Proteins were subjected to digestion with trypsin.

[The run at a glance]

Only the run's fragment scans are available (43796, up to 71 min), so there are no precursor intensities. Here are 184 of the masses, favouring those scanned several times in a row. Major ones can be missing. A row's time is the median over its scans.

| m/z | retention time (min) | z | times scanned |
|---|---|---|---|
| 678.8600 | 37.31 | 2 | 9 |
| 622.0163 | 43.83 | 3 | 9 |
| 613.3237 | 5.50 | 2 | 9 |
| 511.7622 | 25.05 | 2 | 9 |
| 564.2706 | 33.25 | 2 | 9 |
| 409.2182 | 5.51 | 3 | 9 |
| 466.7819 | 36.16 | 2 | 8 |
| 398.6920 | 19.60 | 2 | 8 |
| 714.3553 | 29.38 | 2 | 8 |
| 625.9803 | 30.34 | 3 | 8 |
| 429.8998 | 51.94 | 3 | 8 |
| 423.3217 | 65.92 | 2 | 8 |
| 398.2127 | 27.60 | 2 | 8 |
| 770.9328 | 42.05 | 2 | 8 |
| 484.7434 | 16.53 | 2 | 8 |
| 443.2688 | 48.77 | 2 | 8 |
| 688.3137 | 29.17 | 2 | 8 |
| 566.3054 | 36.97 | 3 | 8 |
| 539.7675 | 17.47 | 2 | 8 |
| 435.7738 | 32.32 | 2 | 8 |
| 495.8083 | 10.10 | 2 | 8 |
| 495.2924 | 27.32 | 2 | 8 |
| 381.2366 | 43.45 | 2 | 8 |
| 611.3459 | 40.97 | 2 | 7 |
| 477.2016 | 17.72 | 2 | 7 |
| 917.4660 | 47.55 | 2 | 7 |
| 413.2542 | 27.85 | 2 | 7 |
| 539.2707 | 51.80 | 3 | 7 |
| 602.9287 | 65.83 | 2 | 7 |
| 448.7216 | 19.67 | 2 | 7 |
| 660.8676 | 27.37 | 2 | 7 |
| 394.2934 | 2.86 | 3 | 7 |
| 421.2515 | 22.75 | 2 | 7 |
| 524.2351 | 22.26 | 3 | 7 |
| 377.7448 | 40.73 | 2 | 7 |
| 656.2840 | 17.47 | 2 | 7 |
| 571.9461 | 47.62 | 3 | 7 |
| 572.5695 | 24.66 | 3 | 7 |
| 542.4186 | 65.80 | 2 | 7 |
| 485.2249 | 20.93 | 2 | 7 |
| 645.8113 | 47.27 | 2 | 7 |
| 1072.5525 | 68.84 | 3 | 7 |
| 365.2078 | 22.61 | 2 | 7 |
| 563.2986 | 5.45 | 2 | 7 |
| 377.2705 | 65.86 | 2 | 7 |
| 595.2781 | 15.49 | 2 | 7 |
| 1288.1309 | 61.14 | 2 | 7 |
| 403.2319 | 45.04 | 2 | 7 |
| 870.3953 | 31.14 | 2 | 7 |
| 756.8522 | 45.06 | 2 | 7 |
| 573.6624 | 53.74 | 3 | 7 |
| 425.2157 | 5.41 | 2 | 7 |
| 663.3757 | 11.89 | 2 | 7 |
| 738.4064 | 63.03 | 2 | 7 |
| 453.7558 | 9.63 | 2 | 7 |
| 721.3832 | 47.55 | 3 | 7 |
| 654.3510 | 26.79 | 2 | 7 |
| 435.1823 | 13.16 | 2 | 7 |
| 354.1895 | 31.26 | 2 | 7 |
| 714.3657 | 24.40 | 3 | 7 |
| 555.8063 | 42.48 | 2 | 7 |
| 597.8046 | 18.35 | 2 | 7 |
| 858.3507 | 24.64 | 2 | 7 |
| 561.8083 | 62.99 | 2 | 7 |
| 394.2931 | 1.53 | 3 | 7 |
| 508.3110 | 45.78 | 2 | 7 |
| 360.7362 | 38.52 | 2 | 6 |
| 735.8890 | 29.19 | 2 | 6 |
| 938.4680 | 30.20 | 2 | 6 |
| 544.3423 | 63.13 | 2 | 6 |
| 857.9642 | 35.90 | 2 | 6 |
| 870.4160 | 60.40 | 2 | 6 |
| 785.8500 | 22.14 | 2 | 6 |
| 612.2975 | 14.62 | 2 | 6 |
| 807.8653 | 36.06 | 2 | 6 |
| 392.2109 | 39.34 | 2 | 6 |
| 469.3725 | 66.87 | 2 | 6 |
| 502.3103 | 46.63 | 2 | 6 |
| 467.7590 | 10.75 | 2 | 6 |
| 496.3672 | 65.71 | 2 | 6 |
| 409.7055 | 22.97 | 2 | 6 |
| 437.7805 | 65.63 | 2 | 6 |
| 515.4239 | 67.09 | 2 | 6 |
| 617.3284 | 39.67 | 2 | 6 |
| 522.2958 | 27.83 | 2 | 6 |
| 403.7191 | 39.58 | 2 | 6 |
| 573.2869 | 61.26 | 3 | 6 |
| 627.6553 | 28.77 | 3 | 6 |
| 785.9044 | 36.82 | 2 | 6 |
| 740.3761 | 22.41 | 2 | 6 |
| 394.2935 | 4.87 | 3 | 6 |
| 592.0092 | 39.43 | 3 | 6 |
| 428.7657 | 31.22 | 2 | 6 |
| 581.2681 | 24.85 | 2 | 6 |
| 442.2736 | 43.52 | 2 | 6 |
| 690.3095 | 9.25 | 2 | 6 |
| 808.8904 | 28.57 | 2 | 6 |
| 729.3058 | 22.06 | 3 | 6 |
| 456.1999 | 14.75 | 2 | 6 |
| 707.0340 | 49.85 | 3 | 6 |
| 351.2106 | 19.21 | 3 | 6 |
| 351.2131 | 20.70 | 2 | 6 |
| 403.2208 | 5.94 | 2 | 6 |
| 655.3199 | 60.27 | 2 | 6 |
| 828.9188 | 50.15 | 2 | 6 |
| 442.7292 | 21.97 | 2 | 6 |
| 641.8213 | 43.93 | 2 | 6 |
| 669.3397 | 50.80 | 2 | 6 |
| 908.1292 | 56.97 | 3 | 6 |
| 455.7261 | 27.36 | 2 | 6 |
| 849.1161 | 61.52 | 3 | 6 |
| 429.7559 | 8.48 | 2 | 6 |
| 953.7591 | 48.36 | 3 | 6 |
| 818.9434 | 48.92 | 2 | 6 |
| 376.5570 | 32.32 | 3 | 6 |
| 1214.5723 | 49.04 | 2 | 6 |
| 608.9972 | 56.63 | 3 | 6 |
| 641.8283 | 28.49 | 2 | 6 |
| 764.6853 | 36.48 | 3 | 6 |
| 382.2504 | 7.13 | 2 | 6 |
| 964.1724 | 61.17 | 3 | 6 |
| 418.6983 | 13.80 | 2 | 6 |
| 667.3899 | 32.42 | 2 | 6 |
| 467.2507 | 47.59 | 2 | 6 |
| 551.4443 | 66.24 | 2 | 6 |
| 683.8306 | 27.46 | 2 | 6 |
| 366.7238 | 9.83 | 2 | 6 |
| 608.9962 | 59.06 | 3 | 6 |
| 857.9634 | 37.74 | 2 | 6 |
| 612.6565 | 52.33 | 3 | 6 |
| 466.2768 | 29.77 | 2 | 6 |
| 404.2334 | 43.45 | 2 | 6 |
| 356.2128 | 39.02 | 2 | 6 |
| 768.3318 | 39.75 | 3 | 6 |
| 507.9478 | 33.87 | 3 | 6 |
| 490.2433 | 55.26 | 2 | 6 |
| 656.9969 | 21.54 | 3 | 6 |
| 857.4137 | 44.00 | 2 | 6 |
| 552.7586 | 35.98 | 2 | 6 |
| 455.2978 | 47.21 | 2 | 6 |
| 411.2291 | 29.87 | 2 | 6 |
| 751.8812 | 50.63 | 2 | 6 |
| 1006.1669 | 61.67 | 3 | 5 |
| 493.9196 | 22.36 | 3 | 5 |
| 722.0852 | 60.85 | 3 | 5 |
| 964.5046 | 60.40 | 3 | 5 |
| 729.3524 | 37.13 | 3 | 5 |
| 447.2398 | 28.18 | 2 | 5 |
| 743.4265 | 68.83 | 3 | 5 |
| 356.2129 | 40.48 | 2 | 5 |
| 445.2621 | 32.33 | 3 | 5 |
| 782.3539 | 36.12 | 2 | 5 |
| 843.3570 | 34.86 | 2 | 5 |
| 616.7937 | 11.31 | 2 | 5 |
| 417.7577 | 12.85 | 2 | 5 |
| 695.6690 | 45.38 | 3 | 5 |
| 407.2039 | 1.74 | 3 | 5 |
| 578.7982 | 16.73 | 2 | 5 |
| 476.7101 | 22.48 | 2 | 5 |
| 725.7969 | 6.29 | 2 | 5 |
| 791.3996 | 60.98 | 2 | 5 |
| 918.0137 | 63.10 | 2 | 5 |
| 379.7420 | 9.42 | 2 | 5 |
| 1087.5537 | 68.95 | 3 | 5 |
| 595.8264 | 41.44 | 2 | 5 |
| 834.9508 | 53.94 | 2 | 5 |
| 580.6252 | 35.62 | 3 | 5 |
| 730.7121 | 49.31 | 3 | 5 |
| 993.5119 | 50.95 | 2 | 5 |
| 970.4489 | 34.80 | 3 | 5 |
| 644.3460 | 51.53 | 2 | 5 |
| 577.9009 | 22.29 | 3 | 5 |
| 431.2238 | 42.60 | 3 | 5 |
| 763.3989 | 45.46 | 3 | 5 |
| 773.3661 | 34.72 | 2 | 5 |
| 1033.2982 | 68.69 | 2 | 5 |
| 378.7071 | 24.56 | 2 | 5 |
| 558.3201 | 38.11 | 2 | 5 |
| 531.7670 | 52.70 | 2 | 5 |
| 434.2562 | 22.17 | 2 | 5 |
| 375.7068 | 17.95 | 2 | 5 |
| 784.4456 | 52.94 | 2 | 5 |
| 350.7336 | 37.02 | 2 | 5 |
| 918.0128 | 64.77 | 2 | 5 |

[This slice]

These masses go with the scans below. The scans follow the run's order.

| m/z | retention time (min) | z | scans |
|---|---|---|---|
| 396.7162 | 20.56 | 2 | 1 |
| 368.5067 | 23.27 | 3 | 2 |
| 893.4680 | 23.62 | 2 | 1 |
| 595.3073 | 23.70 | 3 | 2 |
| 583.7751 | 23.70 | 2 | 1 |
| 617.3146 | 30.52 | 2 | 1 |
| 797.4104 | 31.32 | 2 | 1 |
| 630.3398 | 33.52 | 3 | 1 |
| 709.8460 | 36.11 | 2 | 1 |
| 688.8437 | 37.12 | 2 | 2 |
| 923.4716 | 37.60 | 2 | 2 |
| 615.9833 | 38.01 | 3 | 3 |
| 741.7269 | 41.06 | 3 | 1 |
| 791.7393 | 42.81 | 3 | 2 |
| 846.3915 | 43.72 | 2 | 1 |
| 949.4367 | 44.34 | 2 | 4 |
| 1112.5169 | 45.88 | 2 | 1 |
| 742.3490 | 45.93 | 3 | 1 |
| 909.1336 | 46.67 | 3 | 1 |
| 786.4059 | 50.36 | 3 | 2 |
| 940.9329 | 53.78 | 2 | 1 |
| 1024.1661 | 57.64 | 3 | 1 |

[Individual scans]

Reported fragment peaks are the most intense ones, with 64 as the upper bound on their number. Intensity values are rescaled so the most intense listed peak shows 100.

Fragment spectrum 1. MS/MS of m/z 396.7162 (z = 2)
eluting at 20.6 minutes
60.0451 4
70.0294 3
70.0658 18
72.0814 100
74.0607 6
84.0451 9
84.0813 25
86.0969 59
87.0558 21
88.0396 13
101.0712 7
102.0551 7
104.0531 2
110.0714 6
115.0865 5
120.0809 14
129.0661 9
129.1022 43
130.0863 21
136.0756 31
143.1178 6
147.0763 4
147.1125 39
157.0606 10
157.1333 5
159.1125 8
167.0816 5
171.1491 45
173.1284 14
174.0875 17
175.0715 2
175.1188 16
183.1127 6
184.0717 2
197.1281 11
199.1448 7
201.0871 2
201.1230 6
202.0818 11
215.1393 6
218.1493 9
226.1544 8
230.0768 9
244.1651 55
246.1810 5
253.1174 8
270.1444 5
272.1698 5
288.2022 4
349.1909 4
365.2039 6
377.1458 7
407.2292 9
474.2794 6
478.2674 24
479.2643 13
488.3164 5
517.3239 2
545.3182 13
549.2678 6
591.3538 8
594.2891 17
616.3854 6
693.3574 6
Labelled peaks: y1 at 147.11 | y2 at 244.17 | y3 at 407.23 | y4 at 478.27 | y5 at 591.35 | b2 at 202.08 | b5 at 549.27 | y1-H2O at 129.10 | y1-NH3 at 130.09 | y2-H2O at 226.15 | b2-H2O at 184.07 | a1 at 87.06 | a2 at 174.09 | Imm-S at 60.05 | Imm-P at 70.07 | Imm-K-NH3 at 84.08 | Imm-L/I at 86.10 | Imm-Y at 136.08
Sequence: NSIAYPK (98%)

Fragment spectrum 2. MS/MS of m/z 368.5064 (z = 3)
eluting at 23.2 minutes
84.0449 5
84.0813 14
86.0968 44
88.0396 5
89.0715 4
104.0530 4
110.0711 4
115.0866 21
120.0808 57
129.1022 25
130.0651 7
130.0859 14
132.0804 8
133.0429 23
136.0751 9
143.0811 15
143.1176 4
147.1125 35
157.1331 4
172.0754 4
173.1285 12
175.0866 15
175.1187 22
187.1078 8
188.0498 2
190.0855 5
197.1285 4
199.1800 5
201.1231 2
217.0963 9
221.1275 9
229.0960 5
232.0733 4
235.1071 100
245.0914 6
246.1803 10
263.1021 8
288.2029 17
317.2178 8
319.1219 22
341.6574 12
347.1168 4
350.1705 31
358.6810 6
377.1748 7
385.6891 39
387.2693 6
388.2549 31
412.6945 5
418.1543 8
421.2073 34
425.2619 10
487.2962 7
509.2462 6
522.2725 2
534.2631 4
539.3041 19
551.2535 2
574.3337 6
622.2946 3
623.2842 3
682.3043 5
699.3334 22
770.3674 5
Labelled peaks: y1 at 175.12 | y2 at 288.20 | y3 at 425.26 | y4 at 539.30 | y5 at 699.33 | y5^2+ at 350.17 | y6 at 770.37 | y6^2+ at 385.69 | y7^2+ at 421.21 | b2 at 263.10 | y4-NH3 at 522.27 | y5-NH3 at 682.30 | y5-NH3^2+ at 341.66 | y6-NH3^2+ at 377.17 | y7-NH3^2+ at 412.69 | b2-H2O at 245.09 | a1 at 88.04 | a2 at 235.11 | int(AA-CO) at 115.09 | int(AA) at 143.08 | int(AC[Carbamidomethyl]) at 232.07 | Imm-L/I at 86.10 | Imm-H at 110.07 | Imm-F at 120.08 | Imm-C(cam) at 133.04
Sequence: DFAAC[Carbamidomethyl]NHLR (99%)

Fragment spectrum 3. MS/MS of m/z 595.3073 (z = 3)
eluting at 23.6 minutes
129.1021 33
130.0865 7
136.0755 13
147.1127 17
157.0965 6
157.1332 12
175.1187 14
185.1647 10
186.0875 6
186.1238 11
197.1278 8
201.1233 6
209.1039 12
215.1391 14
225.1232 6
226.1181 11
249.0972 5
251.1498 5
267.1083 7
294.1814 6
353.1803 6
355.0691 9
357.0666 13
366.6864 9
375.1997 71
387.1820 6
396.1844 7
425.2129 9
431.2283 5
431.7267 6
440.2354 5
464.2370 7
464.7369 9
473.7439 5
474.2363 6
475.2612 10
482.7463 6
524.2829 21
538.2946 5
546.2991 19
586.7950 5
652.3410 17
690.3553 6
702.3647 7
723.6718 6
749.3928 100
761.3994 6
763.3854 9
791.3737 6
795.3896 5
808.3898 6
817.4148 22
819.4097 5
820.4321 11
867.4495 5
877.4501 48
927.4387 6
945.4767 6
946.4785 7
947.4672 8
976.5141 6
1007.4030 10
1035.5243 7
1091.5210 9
Labelled peaks: y1 at 175.12 | y3 at 425.21 | y4 at 524.28 | y5 at 652.34 | y6 at 749.39 | y6^2+ at 375.20 | y7 at 820.43 | y8 at 877.45 | y9 at 976.51 | b2 at 267.11 | b7 at 808.39 | b9^2+ at 482.75 | b10 at 1035.52 | y6-NH3^2+ at 366.69 | b2-H2O at 249.10 | b7-NH3 at 791.37 | b7-NH3^2+ at 396.18 | b9-H2O at 946.48 | b9-NH3 at 947.47 | b9-H2O^2+ at 473.74 | b9-NH3^2+ at 474.24 | int(VG-CO) at 129.10 | int(VG) at 157.10 | int(AN) at 186.09 | int(PQ) at 226.12 | Imm-Y at 136.08
Sequence: EHKVEANVGAPQVSYR (99%)

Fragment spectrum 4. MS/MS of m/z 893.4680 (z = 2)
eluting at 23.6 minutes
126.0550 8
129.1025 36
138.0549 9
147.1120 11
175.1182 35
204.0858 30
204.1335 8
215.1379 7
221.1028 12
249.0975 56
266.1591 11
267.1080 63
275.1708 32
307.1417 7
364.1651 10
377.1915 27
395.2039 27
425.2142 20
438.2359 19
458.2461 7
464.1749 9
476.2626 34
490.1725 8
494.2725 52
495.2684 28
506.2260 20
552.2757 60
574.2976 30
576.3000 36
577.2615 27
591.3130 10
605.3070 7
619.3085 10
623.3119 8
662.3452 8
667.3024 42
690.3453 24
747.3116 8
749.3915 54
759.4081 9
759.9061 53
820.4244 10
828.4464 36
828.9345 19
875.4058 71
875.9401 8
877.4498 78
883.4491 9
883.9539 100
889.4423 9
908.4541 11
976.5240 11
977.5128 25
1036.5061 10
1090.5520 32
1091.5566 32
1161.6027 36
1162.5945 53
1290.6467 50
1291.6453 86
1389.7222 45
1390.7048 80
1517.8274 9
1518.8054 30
Labelled peaks: y1 at 175.12 | y3 at 425.21 | y6 at 749.39 | y7 at 820.42 | y8 at 877.45 | y9 at 976.52 | y10 at 1090.55 | y11 at 1161.60 | y12 at 1290.65 | y13 at 1389.72 | y14 at 1517.83 | y14^2+ at 759.41 | b2 at 267.11 | b3 at 395.20 | b4 at 494.27 | b5 at 623.31 | b2-H2O at 249.10 | b3-H2O at 377.19 | b4-H2O at 476.26 | b5-H2O at 605.31 | b8-H2O at 889.44 | prec-H2O^2+ at 883.45 | prec-NH3^2+ at 883.95 | int(HK) at 266.16 | y14^2+ M+1 at 759.91 | y10 M+1 at 1091.56 | y12 M+1 at 1291.65
Sequence: EHKVEANVGAPQVSYR isolated at M+2 (85%)

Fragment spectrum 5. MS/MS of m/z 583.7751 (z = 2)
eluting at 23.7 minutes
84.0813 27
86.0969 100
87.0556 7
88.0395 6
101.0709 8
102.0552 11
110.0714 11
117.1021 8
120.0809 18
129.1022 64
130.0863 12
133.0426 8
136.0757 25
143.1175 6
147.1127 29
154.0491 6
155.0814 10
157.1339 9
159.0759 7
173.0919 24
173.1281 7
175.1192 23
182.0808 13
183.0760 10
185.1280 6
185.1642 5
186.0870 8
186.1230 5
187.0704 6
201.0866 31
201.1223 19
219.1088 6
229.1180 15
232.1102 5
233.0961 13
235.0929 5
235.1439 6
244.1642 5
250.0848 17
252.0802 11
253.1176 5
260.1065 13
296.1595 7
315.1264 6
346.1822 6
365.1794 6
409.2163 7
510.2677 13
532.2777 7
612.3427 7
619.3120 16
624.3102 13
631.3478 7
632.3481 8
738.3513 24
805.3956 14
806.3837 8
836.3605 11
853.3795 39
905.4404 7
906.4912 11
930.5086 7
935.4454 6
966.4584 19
Labelled peaks: y1 at 182.08 | y2 at 253.12 | y3 at 409.22 | y4 at 510.27 | y5 at 624.31 | y6 at 738.35 | y7 at 853.38 | y8 at 966.46 | b2 at 201.09 | y7-NH3 at 836.36 | b2-H2O at 183.08 | b3-H2O at 296.16 | a1 at 102.06 | a2 at 173.09 | int(AL-CO) at 157.13 | int(AL) at 185.13 | int(LD-CO) at 201.12 | int(LD) at 229.12 | Imm-L/I at 86.10 | Imm-N at 87.06 | Imm-D at 88.04 | Imm-Y at 136.08
Sequence: EALDNNTRAY (99%)

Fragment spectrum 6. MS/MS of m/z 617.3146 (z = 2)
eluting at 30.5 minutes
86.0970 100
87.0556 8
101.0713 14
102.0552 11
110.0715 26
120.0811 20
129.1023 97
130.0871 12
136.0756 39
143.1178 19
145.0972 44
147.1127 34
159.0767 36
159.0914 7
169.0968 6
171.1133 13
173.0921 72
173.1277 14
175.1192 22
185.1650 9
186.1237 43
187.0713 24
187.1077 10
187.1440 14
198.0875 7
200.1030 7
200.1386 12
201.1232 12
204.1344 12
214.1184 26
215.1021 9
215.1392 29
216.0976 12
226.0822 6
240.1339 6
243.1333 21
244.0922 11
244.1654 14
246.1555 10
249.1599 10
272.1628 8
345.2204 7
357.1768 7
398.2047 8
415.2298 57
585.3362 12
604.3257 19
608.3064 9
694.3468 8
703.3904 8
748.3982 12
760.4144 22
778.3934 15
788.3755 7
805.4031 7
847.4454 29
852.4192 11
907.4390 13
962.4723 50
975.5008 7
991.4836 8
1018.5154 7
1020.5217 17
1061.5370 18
Labelled peaks: y1 at 175.12 | y2 at 246.16 | y3 at 345.22 | y5 at 604.33 | y6 at 703.39 | y7 at 760.41 | y8 at 847.45 | y9 at 962.47 | y10 at 1061.54 | b2 at 173.09 | b3 at 272.16 | a2 at 145.10 | a3 at 244.17 | prec-H2O^2+ at 608.31
Sequence: TAVDSGVC[Carbamidomethyl]VVAR (99%)

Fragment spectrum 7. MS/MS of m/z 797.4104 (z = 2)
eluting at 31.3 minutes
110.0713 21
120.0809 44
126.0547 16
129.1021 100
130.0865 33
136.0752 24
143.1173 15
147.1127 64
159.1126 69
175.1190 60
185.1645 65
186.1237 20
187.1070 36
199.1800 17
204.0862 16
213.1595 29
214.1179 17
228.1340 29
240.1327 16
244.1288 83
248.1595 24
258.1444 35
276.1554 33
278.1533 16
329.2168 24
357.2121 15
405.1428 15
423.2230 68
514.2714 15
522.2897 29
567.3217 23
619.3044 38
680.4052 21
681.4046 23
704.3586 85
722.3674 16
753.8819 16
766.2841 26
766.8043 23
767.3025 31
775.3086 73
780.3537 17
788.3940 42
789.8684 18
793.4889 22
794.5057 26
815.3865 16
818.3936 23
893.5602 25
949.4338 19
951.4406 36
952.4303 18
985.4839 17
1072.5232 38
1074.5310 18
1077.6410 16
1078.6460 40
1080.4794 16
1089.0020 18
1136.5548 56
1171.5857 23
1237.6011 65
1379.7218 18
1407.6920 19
Labelled peaks: y1 at 147.11 | y2 at 276.16 | y3 at 423.22 | y4 at 522.29 | y6 at 722.37 | y8 at 951.44 | y10 at 1136.55 | y11 at 1237.60 | y11^2+ at 619.30 | y13 at 1407.69 | y13^2+ at 704.36 | y14^2+ at 753.88 | b2 at 187.11 | b3 at 244.13 | b4 at 357.21 | b11 at 1072.52 | b12 at 1171.59 | y1-H2O at 129.10 | y1-NH3 at 130.09 | y2-H2O at 258.14 | a2 at 159.11 | a4 at 329.22 | prec-H2O^2+ at 788.39 | int(GK) at 186.12 | Imm-F at 120.08
Sequence: SVGLTGKNDAEVFEK (99%)

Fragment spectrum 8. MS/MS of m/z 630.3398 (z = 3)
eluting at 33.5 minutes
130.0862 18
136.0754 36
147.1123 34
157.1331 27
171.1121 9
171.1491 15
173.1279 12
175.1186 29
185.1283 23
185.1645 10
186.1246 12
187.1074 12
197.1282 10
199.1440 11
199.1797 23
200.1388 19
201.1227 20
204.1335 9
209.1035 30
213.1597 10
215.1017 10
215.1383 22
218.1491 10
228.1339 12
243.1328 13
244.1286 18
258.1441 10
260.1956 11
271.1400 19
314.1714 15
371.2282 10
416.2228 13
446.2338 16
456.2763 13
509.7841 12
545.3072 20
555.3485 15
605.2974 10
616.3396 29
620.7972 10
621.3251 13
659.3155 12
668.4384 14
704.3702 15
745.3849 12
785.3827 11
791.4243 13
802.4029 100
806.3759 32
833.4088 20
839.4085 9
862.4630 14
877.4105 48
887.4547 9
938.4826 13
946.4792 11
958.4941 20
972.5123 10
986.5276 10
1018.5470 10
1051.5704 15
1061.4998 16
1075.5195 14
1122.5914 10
Labelled peaks: y1 at 147.11 | y2 at 218.15 | y4 at 446.23 | y5 at 545.31 | y6 at 616.34 | y7 at 745.38 | y8 at 802.40 | y10 at 958.49 | b2 at 215.10 | b4 at 456.28 | b5 at 555.35 | b6 at 668.44 | b9 at 986.53 | y1-NH3 at 130.09 | y2-H2O at 200.14 | y2-NH3 at 201.12 | y8-NH3 at 785.38 | a2 at 187.11
Sequence: VDKIVINM[Oxidation]GVGEAVNNAK isolated at M+2 (99%)

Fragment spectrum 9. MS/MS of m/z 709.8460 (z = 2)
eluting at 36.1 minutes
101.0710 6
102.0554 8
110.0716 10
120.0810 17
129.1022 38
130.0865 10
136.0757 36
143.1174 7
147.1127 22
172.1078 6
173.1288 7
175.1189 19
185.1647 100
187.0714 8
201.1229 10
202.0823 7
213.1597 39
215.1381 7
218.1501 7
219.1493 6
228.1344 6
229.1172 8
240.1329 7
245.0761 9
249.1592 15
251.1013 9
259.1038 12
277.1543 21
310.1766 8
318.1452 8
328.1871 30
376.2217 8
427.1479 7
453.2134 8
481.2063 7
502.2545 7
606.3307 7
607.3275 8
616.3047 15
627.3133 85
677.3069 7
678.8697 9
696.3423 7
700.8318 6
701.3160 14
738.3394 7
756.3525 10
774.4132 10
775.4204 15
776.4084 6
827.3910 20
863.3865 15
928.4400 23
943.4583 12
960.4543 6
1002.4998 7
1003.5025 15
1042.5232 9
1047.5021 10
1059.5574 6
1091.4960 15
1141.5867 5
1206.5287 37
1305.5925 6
Labelled peaks: y1 at 147.11 | y2 at 310.18 | y5 at 627.31 | y6 at 756.35 | y7 at 827.39 | y8 at 928.44 | y9 at 1091.50 | y10 at 1206.53 | y11 at 1305.59 | b2 at 213.16 | b3 at 328.19 | y1-H2O at 129.10 | y1-NH3 at 130.09 | y6-H2O at 738.34 | a2 at 185.16 | prec-H2O^2+ at 700.83 | int(PGY) at 318.15 | int(PGYY) at 481.21 | Imm-E at 102.06 | Imm-Y at 136.08
Sequence: IVDYTAEPGYYK (99%)

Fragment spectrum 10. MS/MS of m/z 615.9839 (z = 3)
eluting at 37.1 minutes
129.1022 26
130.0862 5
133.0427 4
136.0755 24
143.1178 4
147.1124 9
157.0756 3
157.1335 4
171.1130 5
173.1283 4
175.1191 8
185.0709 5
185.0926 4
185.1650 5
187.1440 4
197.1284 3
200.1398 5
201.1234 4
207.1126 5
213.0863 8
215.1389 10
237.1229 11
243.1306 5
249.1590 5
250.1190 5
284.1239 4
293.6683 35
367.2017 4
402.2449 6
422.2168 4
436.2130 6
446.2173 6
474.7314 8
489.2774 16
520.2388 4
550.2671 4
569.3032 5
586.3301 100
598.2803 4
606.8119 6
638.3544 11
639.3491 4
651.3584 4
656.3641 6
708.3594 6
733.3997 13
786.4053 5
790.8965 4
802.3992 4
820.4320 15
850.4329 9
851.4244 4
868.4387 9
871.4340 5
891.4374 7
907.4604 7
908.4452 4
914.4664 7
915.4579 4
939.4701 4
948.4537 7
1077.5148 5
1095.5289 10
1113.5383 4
Labelled peaks: y1 at 175.12 | y4 at 402.24 | y5 at 489.28 | y6 at 586.33 | y6^2+ at 293.67 | y7 at 733.40 | y7^2+ at 367.20 | y8 at 820.43 | y9 at 907.46 | y16^2+ at 802.40 | b2 at 243.13 | b6 at 656.36 | b8 at 868.44 | b9 at 939.47 | b11 at 1113.54 | y6-NH3 at 569.30 | b6-H2O at 638.35 | b8-H2O at 850.43 | b11-H2O at 1095.53 | a2 at 215.14 | int(GL-CO) at 143.12 | int(GL) at 171.11 | int(PS) at 185.09 | int(PD) at 213.09 | int(GEP) at 284.12
Sequence: ELVKGEPDASSFPSGGLR (99%)

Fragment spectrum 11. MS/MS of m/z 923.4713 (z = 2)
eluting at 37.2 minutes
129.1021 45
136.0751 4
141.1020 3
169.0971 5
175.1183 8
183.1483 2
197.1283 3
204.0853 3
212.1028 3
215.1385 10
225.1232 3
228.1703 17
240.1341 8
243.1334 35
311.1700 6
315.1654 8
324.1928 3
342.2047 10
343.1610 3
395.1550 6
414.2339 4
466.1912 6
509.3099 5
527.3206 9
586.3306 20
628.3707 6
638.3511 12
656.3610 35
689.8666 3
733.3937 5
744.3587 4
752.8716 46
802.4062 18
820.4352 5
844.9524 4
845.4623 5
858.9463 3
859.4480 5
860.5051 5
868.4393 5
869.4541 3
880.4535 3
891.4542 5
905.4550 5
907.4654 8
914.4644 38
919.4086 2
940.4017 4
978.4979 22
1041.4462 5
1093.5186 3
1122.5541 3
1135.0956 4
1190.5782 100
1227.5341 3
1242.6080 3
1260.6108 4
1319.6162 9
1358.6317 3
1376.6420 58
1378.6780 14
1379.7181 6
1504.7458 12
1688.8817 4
Same neutral mass as scan 10, in a different charge state and at about the same time. Recurring here: scan 10's b6, b8, y1, y6, y7, y8, y9 and y16^2+.
Labelled peaks: y1 at 175.12 | y6 at 586.33 | y7 at 733.39 | y8 at 820.44 | y9 at 907.47 | y10 at 978.50 | y11 at 1093.52 | y12 at 1190.58 | y13 at 1319.62 | y14 at 1376.64 | y15 at 1504.75 | y15^2+ at 752.87 | y16^2+ at 802.41 | y17^2+ at 858.95 | b2 at 243.13 | b3 at 342.20 | b5 at 527.32 | b6 at 656.36 | b8 at 868.44 | b12 at 1260.61 | y14-H2O at 1358.63 | y15-NH3^2+ at 744.36 | b2-H2O at 225.12 | b3-H2O at 324.19 | b5-H2O at 509.31 | b6-H2O at 638.35 | b12-H2O at 1242.61 | a2 at 215.14 | prec-H2O^2+ at 914.46 | int(VK) at 228.17 | int(KGE) at 315.17 | int(VKGE) at 414.23 | y17^2+ M+1 at 859.45
Sequence: ELVKGEPDASSFPSGGLR (99%)

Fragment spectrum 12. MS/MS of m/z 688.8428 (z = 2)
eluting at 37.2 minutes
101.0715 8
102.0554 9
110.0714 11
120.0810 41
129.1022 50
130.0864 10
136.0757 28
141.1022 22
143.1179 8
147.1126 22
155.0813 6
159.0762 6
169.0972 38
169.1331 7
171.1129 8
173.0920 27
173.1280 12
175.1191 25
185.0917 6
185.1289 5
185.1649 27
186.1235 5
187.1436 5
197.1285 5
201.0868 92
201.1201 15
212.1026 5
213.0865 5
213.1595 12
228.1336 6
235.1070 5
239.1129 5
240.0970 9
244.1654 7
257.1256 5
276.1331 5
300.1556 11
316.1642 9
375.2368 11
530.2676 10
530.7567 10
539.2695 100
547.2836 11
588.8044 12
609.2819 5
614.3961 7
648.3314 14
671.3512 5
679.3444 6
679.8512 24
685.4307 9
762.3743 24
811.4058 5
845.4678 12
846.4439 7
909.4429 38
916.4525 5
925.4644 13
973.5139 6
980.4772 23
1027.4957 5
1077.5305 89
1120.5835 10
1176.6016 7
Labelled peaks: y1 at 175.12 | y3 at 375.24 | y5 at 547.28 | y6 at 648.33 | y7 at 762.37 | y8 at 909.44 | y9 at 980.48 | y10 at 1077.53 | y10^2+ at 539.27 | y11 at 1176.60 | y11^2+ at 588.80 | b2 at 201.09 | b3 at 300.16 | y10-H2O^2+ at 530.27 | y10-NH3^2+ at 530.76 | a2 at 173.09 | int(PA-CO) at 141.10 | int(TG) at 159.08 | int(PA) at 169.10 | int(VP-CO) at 169.13 | int(VP) at 197.13 | int(PAF) at 316.16 | Imm-E at 102.06 | Imm-F at 120.08
Sequence: AEVPAFNTGDTVR (99%)

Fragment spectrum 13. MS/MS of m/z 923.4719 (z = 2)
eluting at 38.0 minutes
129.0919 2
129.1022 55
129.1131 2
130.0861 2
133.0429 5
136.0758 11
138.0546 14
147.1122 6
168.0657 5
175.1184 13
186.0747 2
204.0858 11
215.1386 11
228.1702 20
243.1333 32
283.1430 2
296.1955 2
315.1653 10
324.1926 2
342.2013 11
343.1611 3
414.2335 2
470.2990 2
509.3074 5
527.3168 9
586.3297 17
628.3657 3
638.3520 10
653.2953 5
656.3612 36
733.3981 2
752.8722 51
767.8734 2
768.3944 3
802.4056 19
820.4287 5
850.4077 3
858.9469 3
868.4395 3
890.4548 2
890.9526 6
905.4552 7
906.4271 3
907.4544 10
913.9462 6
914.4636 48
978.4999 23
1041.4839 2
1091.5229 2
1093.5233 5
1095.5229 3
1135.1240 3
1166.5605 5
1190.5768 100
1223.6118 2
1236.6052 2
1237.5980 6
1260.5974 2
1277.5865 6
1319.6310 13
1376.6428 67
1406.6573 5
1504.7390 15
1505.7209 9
The same neutral mass as scan 10, at another charge. Shared peaks include that scan's b6, b8, y1, y6, y7, y8, y9 and y16^2+.
Labelled peaks: y1 at 175.12 | y6 at 586.33 | y7 at 733.40 | y8 at 820.43 | y9 at 907.45 | y10 at 978.50 | y11 at 1093.52 | y12 at 1190.58 | y13 at 1319.63 | y14 at 1376.64 | y15 at 1504.74 | y15^2+ at 752.87 | y16^2+ at 802.41 | y17^2+ at 858.95 | b2 at 243.13 | b3 at 342.20 | b4 at 470.30 | b5 at 527.32 | b6 at 656.36 | b8 at 868.44 | b12 at 1260.60 | b3-H2O at 324.19 | b5-H2O at 509.31 | b6-H2O at 638.35 | b11-H2O at 1095.52 | a2 at 215.14 | a6 at 628.37 | prec-H2O^2+ at 914.46 | int(VK) at 228.17 | int(KGE) at 315.17 | int(VKGE) at 414.23 | Imm-R at 129.11
Sequence: ELVKGEPDASSFPSGGLR (99%)

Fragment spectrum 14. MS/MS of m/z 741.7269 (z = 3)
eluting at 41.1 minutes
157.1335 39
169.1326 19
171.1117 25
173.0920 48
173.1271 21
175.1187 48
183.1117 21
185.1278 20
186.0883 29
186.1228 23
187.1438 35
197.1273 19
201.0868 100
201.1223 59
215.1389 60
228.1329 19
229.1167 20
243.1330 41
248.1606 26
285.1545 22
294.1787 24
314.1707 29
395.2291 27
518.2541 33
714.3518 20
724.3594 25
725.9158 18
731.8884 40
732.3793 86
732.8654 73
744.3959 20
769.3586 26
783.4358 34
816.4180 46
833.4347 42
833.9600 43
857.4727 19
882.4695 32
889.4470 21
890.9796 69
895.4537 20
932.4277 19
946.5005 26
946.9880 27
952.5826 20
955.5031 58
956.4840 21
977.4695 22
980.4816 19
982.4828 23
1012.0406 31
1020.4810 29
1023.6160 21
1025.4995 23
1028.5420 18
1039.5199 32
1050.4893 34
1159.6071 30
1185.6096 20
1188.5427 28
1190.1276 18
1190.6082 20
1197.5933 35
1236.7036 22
Labelled peaks: y9 at 952.58 | y15^2+ at 725.92 | y16^2+ at 783.44 | y17^2+ at 833.96 | y18^2+ at 890.98 | y19^2+ at 955.50 | y20^2+ at 1012.04 | b2 at 201.09 | b3 at 314.17 | y18-NH3^2+ at 882.47 | y19-H2O^2+ at 946.50 | y19-NH3^2+ at 946.99 | a2 at 173.09 | int(AAAA) at 285.15
Sequence: AELENTDDVAAAAHLGTVIGKK (90%)

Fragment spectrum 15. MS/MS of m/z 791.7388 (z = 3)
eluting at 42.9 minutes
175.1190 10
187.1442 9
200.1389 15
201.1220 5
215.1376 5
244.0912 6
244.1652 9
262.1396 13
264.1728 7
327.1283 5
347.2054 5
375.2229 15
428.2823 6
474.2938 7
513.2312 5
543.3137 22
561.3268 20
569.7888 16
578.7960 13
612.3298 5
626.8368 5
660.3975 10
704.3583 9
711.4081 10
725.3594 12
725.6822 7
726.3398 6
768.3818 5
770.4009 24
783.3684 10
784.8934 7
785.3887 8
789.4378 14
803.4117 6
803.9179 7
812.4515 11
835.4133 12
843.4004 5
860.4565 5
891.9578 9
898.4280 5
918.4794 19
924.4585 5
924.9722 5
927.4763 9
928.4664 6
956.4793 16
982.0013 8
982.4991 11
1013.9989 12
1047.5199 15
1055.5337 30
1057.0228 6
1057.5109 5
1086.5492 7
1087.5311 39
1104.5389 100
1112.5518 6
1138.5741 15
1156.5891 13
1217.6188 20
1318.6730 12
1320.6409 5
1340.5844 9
Labelled peaks: y1 at 175.12 | y4^2+ at 264.17 | y9 at 1104.54 | y13^2+ at 784.89 | y14^2+ at 835.41 | y15^2+ at 891.96 | y16^2+ at 956.48 | y17^2+ at 1014.00 | y18^2+ at 1087.53 | b2 at 200.14 | b3 at 347.21 | b6 at 704.36 | y9-H2O at 1086.55 | y14-CH4SO^2+ at 803.41 | y18-CH4SO^2+ at 1055.53 | b8-H2O at 924.46 | prec-CH4SO^3+ at 770.40 | y13^2+ M+1 at 785.39 | y14-CH4SO^2+ M+1 at 803.92
Sequence: AKFDELTHDLVEM[Oxidation]TAEPVRR (90%)

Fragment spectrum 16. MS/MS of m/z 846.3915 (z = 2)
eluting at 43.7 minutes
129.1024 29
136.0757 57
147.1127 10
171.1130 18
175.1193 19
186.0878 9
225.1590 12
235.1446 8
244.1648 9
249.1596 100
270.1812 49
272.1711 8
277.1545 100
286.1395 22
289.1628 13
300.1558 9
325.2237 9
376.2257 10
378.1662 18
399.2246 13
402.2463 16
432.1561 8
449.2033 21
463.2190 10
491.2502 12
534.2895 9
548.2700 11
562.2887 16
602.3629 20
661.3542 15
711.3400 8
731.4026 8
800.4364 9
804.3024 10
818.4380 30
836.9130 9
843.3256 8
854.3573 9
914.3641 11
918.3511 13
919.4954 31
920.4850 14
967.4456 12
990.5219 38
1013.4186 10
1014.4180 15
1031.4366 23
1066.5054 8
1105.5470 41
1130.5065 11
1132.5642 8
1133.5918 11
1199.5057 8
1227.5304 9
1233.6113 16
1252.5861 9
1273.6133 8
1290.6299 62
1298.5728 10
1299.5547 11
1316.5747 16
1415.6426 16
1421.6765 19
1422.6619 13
Labelled peaks: y7 at 804.30 | y8 at 918.35 | y9 at 1031.44 | y10 at 1130.51 | y12 at 1316.57 | y13 at 1415.64 | b2 at 277.15 | b3 at 376.23 | b4 at 491.25 | b5 at 562.29 | b6 at 661.35 | y2-H2O at 171.11 | y3-NH3 at 286.14 | y8-CH4SO at 854.36 | y9-CH4SO at 967.45 | y9-NH3 at 1014.42 | y10-CH4SO at 1066.51 | y12-H2O at 1298.57 | y12-NH3 at 1299.55 | a2 at 249.16 | a5 at 534.29 | int(YVD) at 378.17 | int(DAVI) at 399.22 | int(YVDA) at 449.20 | Imm-Y at 136.08
Sequence: IYVDAVINHM[Oxidation]C[Carbamidomethyl]GNAV (85%)

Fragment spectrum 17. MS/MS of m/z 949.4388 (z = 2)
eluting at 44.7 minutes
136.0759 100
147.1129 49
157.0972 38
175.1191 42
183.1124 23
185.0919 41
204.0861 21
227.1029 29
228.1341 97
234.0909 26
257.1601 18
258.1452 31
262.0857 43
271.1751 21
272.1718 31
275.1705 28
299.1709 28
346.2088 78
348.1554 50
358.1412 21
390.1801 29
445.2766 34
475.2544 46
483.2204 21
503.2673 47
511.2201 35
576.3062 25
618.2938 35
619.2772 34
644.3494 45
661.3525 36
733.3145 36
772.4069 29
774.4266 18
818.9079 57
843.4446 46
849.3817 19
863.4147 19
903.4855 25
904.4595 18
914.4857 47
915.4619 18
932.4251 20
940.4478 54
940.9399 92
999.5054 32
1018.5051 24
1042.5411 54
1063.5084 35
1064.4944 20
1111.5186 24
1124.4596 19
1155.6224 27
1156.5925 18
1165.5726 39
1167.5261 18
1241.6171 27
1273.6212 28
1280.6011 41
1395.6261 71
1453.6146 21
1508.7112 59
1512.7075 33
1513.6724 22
Labelled peaks: y1 at 147.11 | y2 at 275.17 | y3 at 346.21 | y4 at 445.28 | y6 at 661.35 | y8 at 903.49 | y9 at 1018.51 | y10 at 1165.57 | y11 at 1280.60 | y12 at 1395.63 | y13 at 1508.71 | y14^2+ at 818.91 | b2 at 262.09 | b3 at 390.18 | b4 at 503.27 | b5 at 618.29 | b6 at 733.31 | b9 at 1124.46 | b10^2+ at 619.28 | b12 at 1453.61 | y2-H2O at 257.16 | y2-NH3 at 258.15 | a2 at 234.09 | prec-H2O^2+ at 940.45 | prec-NH3^2+ at 940.94 | int(VAQ) at 299.17
Sequence: C[Carbamidomethyl]TKLDDFDELSEVAQK (90%)

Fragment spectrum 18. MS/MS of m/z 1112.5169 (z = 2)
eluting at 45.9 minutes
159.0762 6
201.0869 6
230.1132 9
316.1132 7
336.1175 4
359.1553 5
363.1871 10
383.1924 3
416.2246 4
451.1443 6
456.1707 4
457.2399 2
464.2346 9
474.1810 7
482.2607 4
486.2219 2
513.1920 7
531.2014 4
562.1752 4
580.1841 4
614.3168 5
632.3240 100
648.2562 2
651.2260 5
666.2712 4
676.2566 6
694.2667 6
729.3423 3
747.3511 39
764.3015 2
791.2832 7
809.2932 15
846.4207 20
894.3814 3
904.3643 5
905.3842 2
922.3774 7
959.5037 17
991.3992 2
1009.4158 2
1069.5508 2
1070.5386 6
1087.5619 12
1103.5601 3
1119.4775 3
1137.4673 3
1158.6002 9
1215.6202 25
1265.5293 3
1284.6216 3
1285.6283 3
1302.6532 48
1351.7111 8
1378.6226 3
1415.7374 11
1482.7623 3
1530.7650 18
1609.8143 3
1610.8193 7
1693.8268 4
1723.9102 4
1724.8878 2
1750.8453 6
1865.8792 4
Labelled peaks: y3 at 363.19 | y4 at 464.23 | y6 at 632.32 | y7 at 747.35 | y8 at 846.42 | y9 at 959.50 | y10 at 1087.56 | y11 at 1158.60 | y12 at 1215.62 | y13 at 1302.65 | y14 at 1415.74 | y15 at 1530.77 | y16 at 1693.83 | y17 at 1750.85 | y18 at 1865.88 | b2 at 159.08 | b3 at 230.11 | b4 at 359.16 | b5 at 474.18 | b6 at 531.20 | b7 at 694.27 | b8 at 809.29 | b9 at 922.38 | b10 at 1009.42 | b12 at 1137.47 | b13 at 1265.53 | b14 at 1378.62 | y6-H2O at 614.32 | y7-H2O at 729.34 | y10-H2O at 1069.55 | y10-NH3 at 1070.54 | y13-NH3 at 1285.63 | b5-H2O at 456.17 | b6-H2O at 513.19 | b7-H2O at 676.26 | b8-H2O at 791.28 | b9-H2O at 904.36 | b10-H2O at 991.40 | a7 at 666.27 | a9 at 894.38 | int(AE) at 201.09 | int(AED) at 316.11 | int(DGY) at 336.12 | int(VDPA) at 383.19 | int(DGYD) at 451.14 | int(PATSE) at 486.22
Sequence: SAAEDGYDISGAQIVDPATSEK (99%)

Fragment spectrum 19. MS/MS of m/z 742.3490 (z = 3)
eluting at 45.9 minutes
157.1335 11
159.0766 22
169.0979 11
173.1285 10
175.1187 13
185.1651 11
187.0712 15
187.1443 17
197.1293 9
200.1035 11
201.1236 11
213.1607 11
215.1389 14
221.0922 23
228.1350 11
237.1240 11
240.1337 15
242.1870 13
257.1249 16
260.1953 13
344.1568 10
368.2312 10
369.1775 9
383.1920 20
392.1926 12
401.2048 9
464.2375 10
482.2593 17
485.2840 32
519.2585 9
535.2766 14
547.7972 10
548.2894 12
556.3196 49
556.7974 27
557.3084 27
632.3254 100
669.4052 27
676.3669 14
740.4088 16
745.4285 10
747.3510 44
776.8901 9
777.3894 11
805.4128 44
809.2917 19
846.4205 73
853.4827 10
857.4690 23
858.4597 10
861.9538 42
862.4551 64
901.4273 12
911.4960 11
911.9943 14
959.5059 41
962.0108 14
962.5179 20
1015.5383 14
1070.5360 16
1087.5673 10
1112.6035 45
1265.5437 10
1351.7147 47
Labelled peaks: y4 at 464.24 | y5 at 535.28 | y6 at 632.33 | y7 at 747.35 | y8 at 846.42 | y9 at 959.51 | y10 at 1087.57 | b2 at 159.08 | b8 at 809.29 | b13 at 1265.54 | y10-NH3 at 1070.54 | int(GAQ) at 257.12 | int(SGAQ) at 344.16 | int(VDPA) at 383.19
Sequence: SAAEDGYDISGAQIVDPATSEK isolated at M+1 (90%)

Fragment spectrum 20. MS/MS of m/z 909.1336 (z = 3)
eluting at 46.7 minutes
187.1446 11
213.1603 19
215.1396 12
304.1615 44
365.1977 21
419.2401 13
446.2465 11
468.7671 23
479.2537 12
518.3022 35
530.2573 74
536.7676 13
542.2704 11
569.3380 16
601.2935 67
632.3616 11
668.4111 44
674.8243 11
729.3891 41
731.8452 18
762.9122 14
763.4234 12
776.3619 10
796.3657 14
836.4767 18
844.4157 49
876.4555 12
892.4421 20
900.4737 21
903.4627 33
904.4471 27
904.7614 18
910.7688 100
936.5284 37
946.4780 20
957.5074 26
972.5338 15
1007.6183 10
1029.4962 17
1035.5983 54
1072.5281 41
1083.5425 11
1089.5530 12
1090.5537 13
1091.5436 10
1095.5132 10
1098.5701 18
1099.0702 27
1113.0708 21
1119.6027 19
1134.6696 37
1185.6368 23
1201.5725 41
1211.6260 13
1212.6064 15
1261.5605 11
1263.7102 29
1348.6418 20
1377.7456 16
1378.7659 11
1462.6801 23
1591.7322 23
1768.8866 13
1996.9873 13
Labelled peaks: y2 at 304.16 | y4 at 530.26 | y5 at 601.29 | y6 at 729.39 | y6^2+ at 365.20 | y7 at 844.42 | y8 at 957.51 | y8^2+ at 479.25 | y9 at 1072.53 | y9^2+ at 536.77 | y10 at 1201.57 | y11 at 1348.64 | y11^2+ at 674.82 | y12 at 1462.68 | y12^2+ at 731.85 | y13 at 1591.73 | y13^2+ at 796.37 | y18^2+ at 1029.50 | b2 at 213.16 | b5 at 569.34 | b6 at 668.41 | b9 at 936.53 | b9^2+ at 468.77 | b10 at 1035.60 | b10^2+ at 518.30 | b11 at 1134.67 | b12 at 1263.71 | b12^2+ at 632.36 | b13 at 1377.75 | b14^2+ at 762.91 | b16 at 1768.89 | b18 at 1996.99 | b20^2+ at 1098.57 | b22^2+ at 1211.63 | y21-H2O^2+ at 1212.61 | prec-NH3^3+ at 903.46 | b20^2+ M+1 at 1099.07
Sequence: VLAERVPGNVVENFEDIDKAPEER (99%)

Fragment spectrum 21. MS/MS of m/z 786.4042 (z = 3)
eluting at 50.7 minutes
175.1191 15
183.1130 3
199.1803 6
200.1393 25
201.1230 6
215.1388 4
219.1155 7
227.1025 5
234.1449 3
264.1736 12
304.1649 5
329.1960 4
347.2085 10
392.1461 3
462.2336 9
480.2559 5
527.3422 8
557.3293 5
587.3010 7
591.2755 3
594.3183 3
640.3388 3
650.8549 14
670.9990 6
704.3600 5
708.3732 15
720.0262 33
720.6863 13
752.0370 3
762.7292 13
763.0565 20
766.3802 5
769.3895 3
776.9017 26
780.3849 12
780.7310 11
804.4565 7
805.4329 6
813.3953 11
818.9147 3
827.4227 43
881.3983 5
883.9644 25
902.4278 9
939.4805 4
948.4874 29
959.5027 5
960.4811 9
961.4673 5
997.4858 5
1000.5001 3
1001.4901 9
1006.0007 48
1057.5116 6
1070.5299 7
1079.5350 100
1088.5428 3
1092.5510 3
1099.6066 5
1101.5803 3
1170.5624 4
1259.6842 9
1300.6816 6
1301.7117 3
Compared with scan 15, the neutral mass is about 16.00 Da lighter. The peaks in common include scan 15's b2, b3, b6, y1 and y4^2+. Shifted by that mass, divided by the ion's charge: that scan's y9 to 1088.54, y13^2+ to 776.90, y14^2+ to 827.42, y15^2+ to 883.96, y16^2+ to 948.49.
Labelled peaks: y1 at 175.12 | y4 at 527.34 | y4^2+ at 264.17 | y8 at 959.50 | y8^2+ at 480.26 | y9 at 1088.54 | y10^2+ at 594.32 | y11^2+ at 650.85 | y12^2+ at 708.37 | y13^2+ at 776.90 | y14^2+ at 827.42 | y15^2+ at 883.96 | y16^2+ at 948.49 | y17^2+ at 1006.00 | y17^3+ at 671.00 | y18^2+ at 1079.54 | y18^3+ at 720.03 | b2 at 200.14 | b3 at 347.21 | b4 at 462.23 | b5 at 591.28 | b6 at 704.36 | b10 at 1170.56 | y9-H2O at 1070.53 | y14-NH3^2+ at 818.91 | y16-H2O^2+ at 939.48 | y17-NH3^2+ at 997.49 | b2-NH3 at 183.11 | b3-H2O at 329.20 | prec-NH3^3+ at 780.73 | int(LT) at 215.14 | int(EP) at 227.10 | int(FDE) at 392.15
Sequence: AKFDELTHDLVEMTAEPVRR (99%)

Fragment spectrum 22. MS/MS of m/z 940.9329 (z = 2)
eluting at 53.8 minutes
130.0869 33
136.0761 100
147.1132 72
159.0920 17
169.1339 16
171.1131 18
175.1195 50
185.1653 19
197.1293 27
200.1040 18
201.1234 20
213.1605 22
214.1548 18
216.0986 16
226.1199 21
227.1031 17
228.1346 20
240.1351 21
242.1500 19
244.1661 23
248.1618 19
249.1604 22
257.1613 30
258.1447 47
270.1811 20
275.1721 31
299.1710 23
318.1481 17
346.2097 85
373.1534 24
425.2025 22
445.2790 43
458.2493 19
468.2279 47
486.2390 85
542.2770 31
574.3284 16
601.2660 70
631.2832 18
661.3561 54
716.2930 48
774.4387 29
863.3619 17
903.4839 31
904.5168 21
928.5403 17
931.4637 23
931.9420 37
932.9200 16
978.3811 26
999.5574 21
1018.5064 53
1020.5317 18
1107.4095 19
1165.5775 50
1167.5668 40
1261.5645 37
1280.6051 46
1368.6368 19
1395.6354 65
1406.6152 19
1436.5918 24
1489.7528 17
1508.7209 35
Against scan 17, this peptide measures about 17.01 Da lighter. The peaks in common include scan 17's y4, y6, y8, y9, y10, y11, y12 and y13. Shifted by that mass: that scan's b6 to 716.29, b12 to 1436.59.
Labelled peaks: y1 at 147.11 | y2 at 275.17 | y3 at 346.21 | y4 at 445.28 | y6 at 661.36 | y7 at 774.44 | y8 at 903.48 | y9 at 1018.51 | y10 at 1165.58 | y11 at 1280.61 | y12 at 1395.64 | y13 at 1508.72 | b3 at 373.15 | b4 at 486.24 | b5 at 601.27 | b6 at 716.29 | b7 at 863.36 | b8 at 978.38 | b12 at 1436.59 | y1-NH3 at 130.09 | y2-H2O at 257.16 | y2-NH3 at 258.14 | b4-H2O at 468.23 | int(VA) at 171.11 | int(AQ) at 200.10 | int(LS) at 201.12 | int(VAQ) at 299.17
Sequence: C[Pyro-carbamidomethyl]TKLDDFDELSEVAQK (70%)

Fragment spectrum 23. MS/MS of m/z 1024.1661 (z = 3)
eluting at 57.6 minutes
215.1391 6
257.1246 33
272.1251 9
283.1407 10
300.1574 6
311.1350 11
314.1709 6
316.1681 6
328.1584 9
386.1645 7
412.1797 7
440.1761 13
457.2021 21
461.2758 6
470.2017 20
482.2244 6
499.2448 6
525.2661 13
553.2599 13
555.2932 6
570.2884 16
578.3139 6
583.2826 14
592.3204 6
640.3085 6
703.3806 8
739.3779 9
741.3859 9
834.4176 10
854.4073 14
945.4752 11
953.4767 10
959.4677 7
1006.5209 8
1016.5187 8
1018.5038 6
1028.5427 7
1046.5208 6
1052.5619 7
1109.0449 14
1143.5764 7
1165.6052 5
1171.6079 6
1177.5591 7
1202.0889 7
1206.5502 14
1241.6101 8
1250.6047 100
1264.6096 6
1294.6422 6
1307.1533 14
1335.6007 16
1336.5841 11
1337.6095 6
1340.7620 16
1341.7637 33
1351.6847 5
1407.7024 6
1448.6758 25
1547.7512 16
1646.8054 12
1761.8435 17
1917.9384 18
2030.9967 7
Labelled peaks: y5 at 578.31 | y6 at 741.39 | y8 at 945.48 | y9 at 1046.52 | y10 at 1206.55 | y11 at 1335.60 | y12 at 1448.68 | y13 at 1547.75 | y14 at 1646.81 | y15 at 1761.84 | y17 at 1917.94 | y17^2+ at 959.47 | y18 at 2031.00 | y20^2+ at 1109.04 | y21^2+ at 1202.09 | y22^2+ at 1250.60 | y23^2+ at 1307.15 | b3 at 257.12 | b4 at 328.16 | b5 at 457.20 | b6 at 570.29 | y22-H2O^2+ at 1241.61 | b4-NH3 at 311.14 | b5-NH3 at 440.18 | b6-NH3 at 553.26 | int(AAE) at 272.13 | int(GEI) at 300.16 | int(AEL) at 314.17 | int(PWGE) at 470.20 | int(PWGEIG) at 640.31
Sequence: ANAAELPWGEIGVDVVLEC[Carbamidomethyl]TGFYTSKDK isolated at M+1 (99%)

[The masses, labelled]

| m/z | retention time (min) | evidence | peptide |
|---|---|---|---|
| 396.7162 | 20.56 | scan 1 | NSIAYPK |
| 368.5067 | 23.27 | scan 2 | DFAAC[Carbamidomethyl]NHLR |
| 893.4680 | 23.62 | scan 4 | EHKVEANVGAPQVSYR isolated at M+2 |
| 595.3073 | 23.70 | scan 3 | EHKVEANVGAPQVSYR |
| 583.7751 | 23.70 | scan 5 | EALDNNTRAY |
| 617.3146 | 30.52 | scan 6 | TAVDSGVC[Carbamidomethyl]VVAR |
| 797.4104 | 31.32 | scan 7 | SVGLTGKNDAEVFEK |
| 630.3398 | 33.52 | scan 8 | VDKIVINM[Oxidation]GVGEAVNNAK isolated at M+2 |
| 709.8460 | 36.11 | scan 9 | IVDYTAEPGYYK |
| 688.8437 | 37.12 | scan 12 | AEVPAFNTGDTVR |
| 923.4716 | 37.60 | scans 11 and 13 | ELVKGEPDASSFPSGGLR |
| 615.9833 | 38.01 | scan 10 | ELVKGEPDASSFPSGGLR |
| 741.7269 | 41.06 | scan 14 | AELENTDDVAAAAHLGTVIGKK |
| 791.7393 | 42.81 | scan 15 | AKFDELTHDLVEM[Oxidation]TAEPVRR |
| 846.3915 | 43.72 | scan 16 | IYVDAVINHM[Oxidation]C[Carbamidomethyl]GNAV |
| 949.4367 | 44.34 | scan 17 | C[Carbamidomethyl]TKLDDFDELSEVAQK |
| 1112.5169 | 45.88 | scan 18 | SAAEDGYDISGAQIVDPATSEK |
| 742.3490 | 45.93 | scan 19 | SAAEDGYDISGAQIVDPATSEK isolated at M+1 |
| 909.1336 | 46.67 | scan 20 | VLAERVPGNVVENFEDIDKAPEER |
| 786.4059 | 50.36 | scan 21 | AKFDELTHDLVEMTAEPVRR |
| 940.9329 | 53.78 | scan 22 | C[Pyro-carbamidomethyl]TKLDDFDELSEVAQK (uncertain) |
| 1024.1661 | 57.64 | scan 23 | ANAAELPWGEIGVDVVLEC[Carbamidomethyl]TGFYTSKDK isolated at M+1 |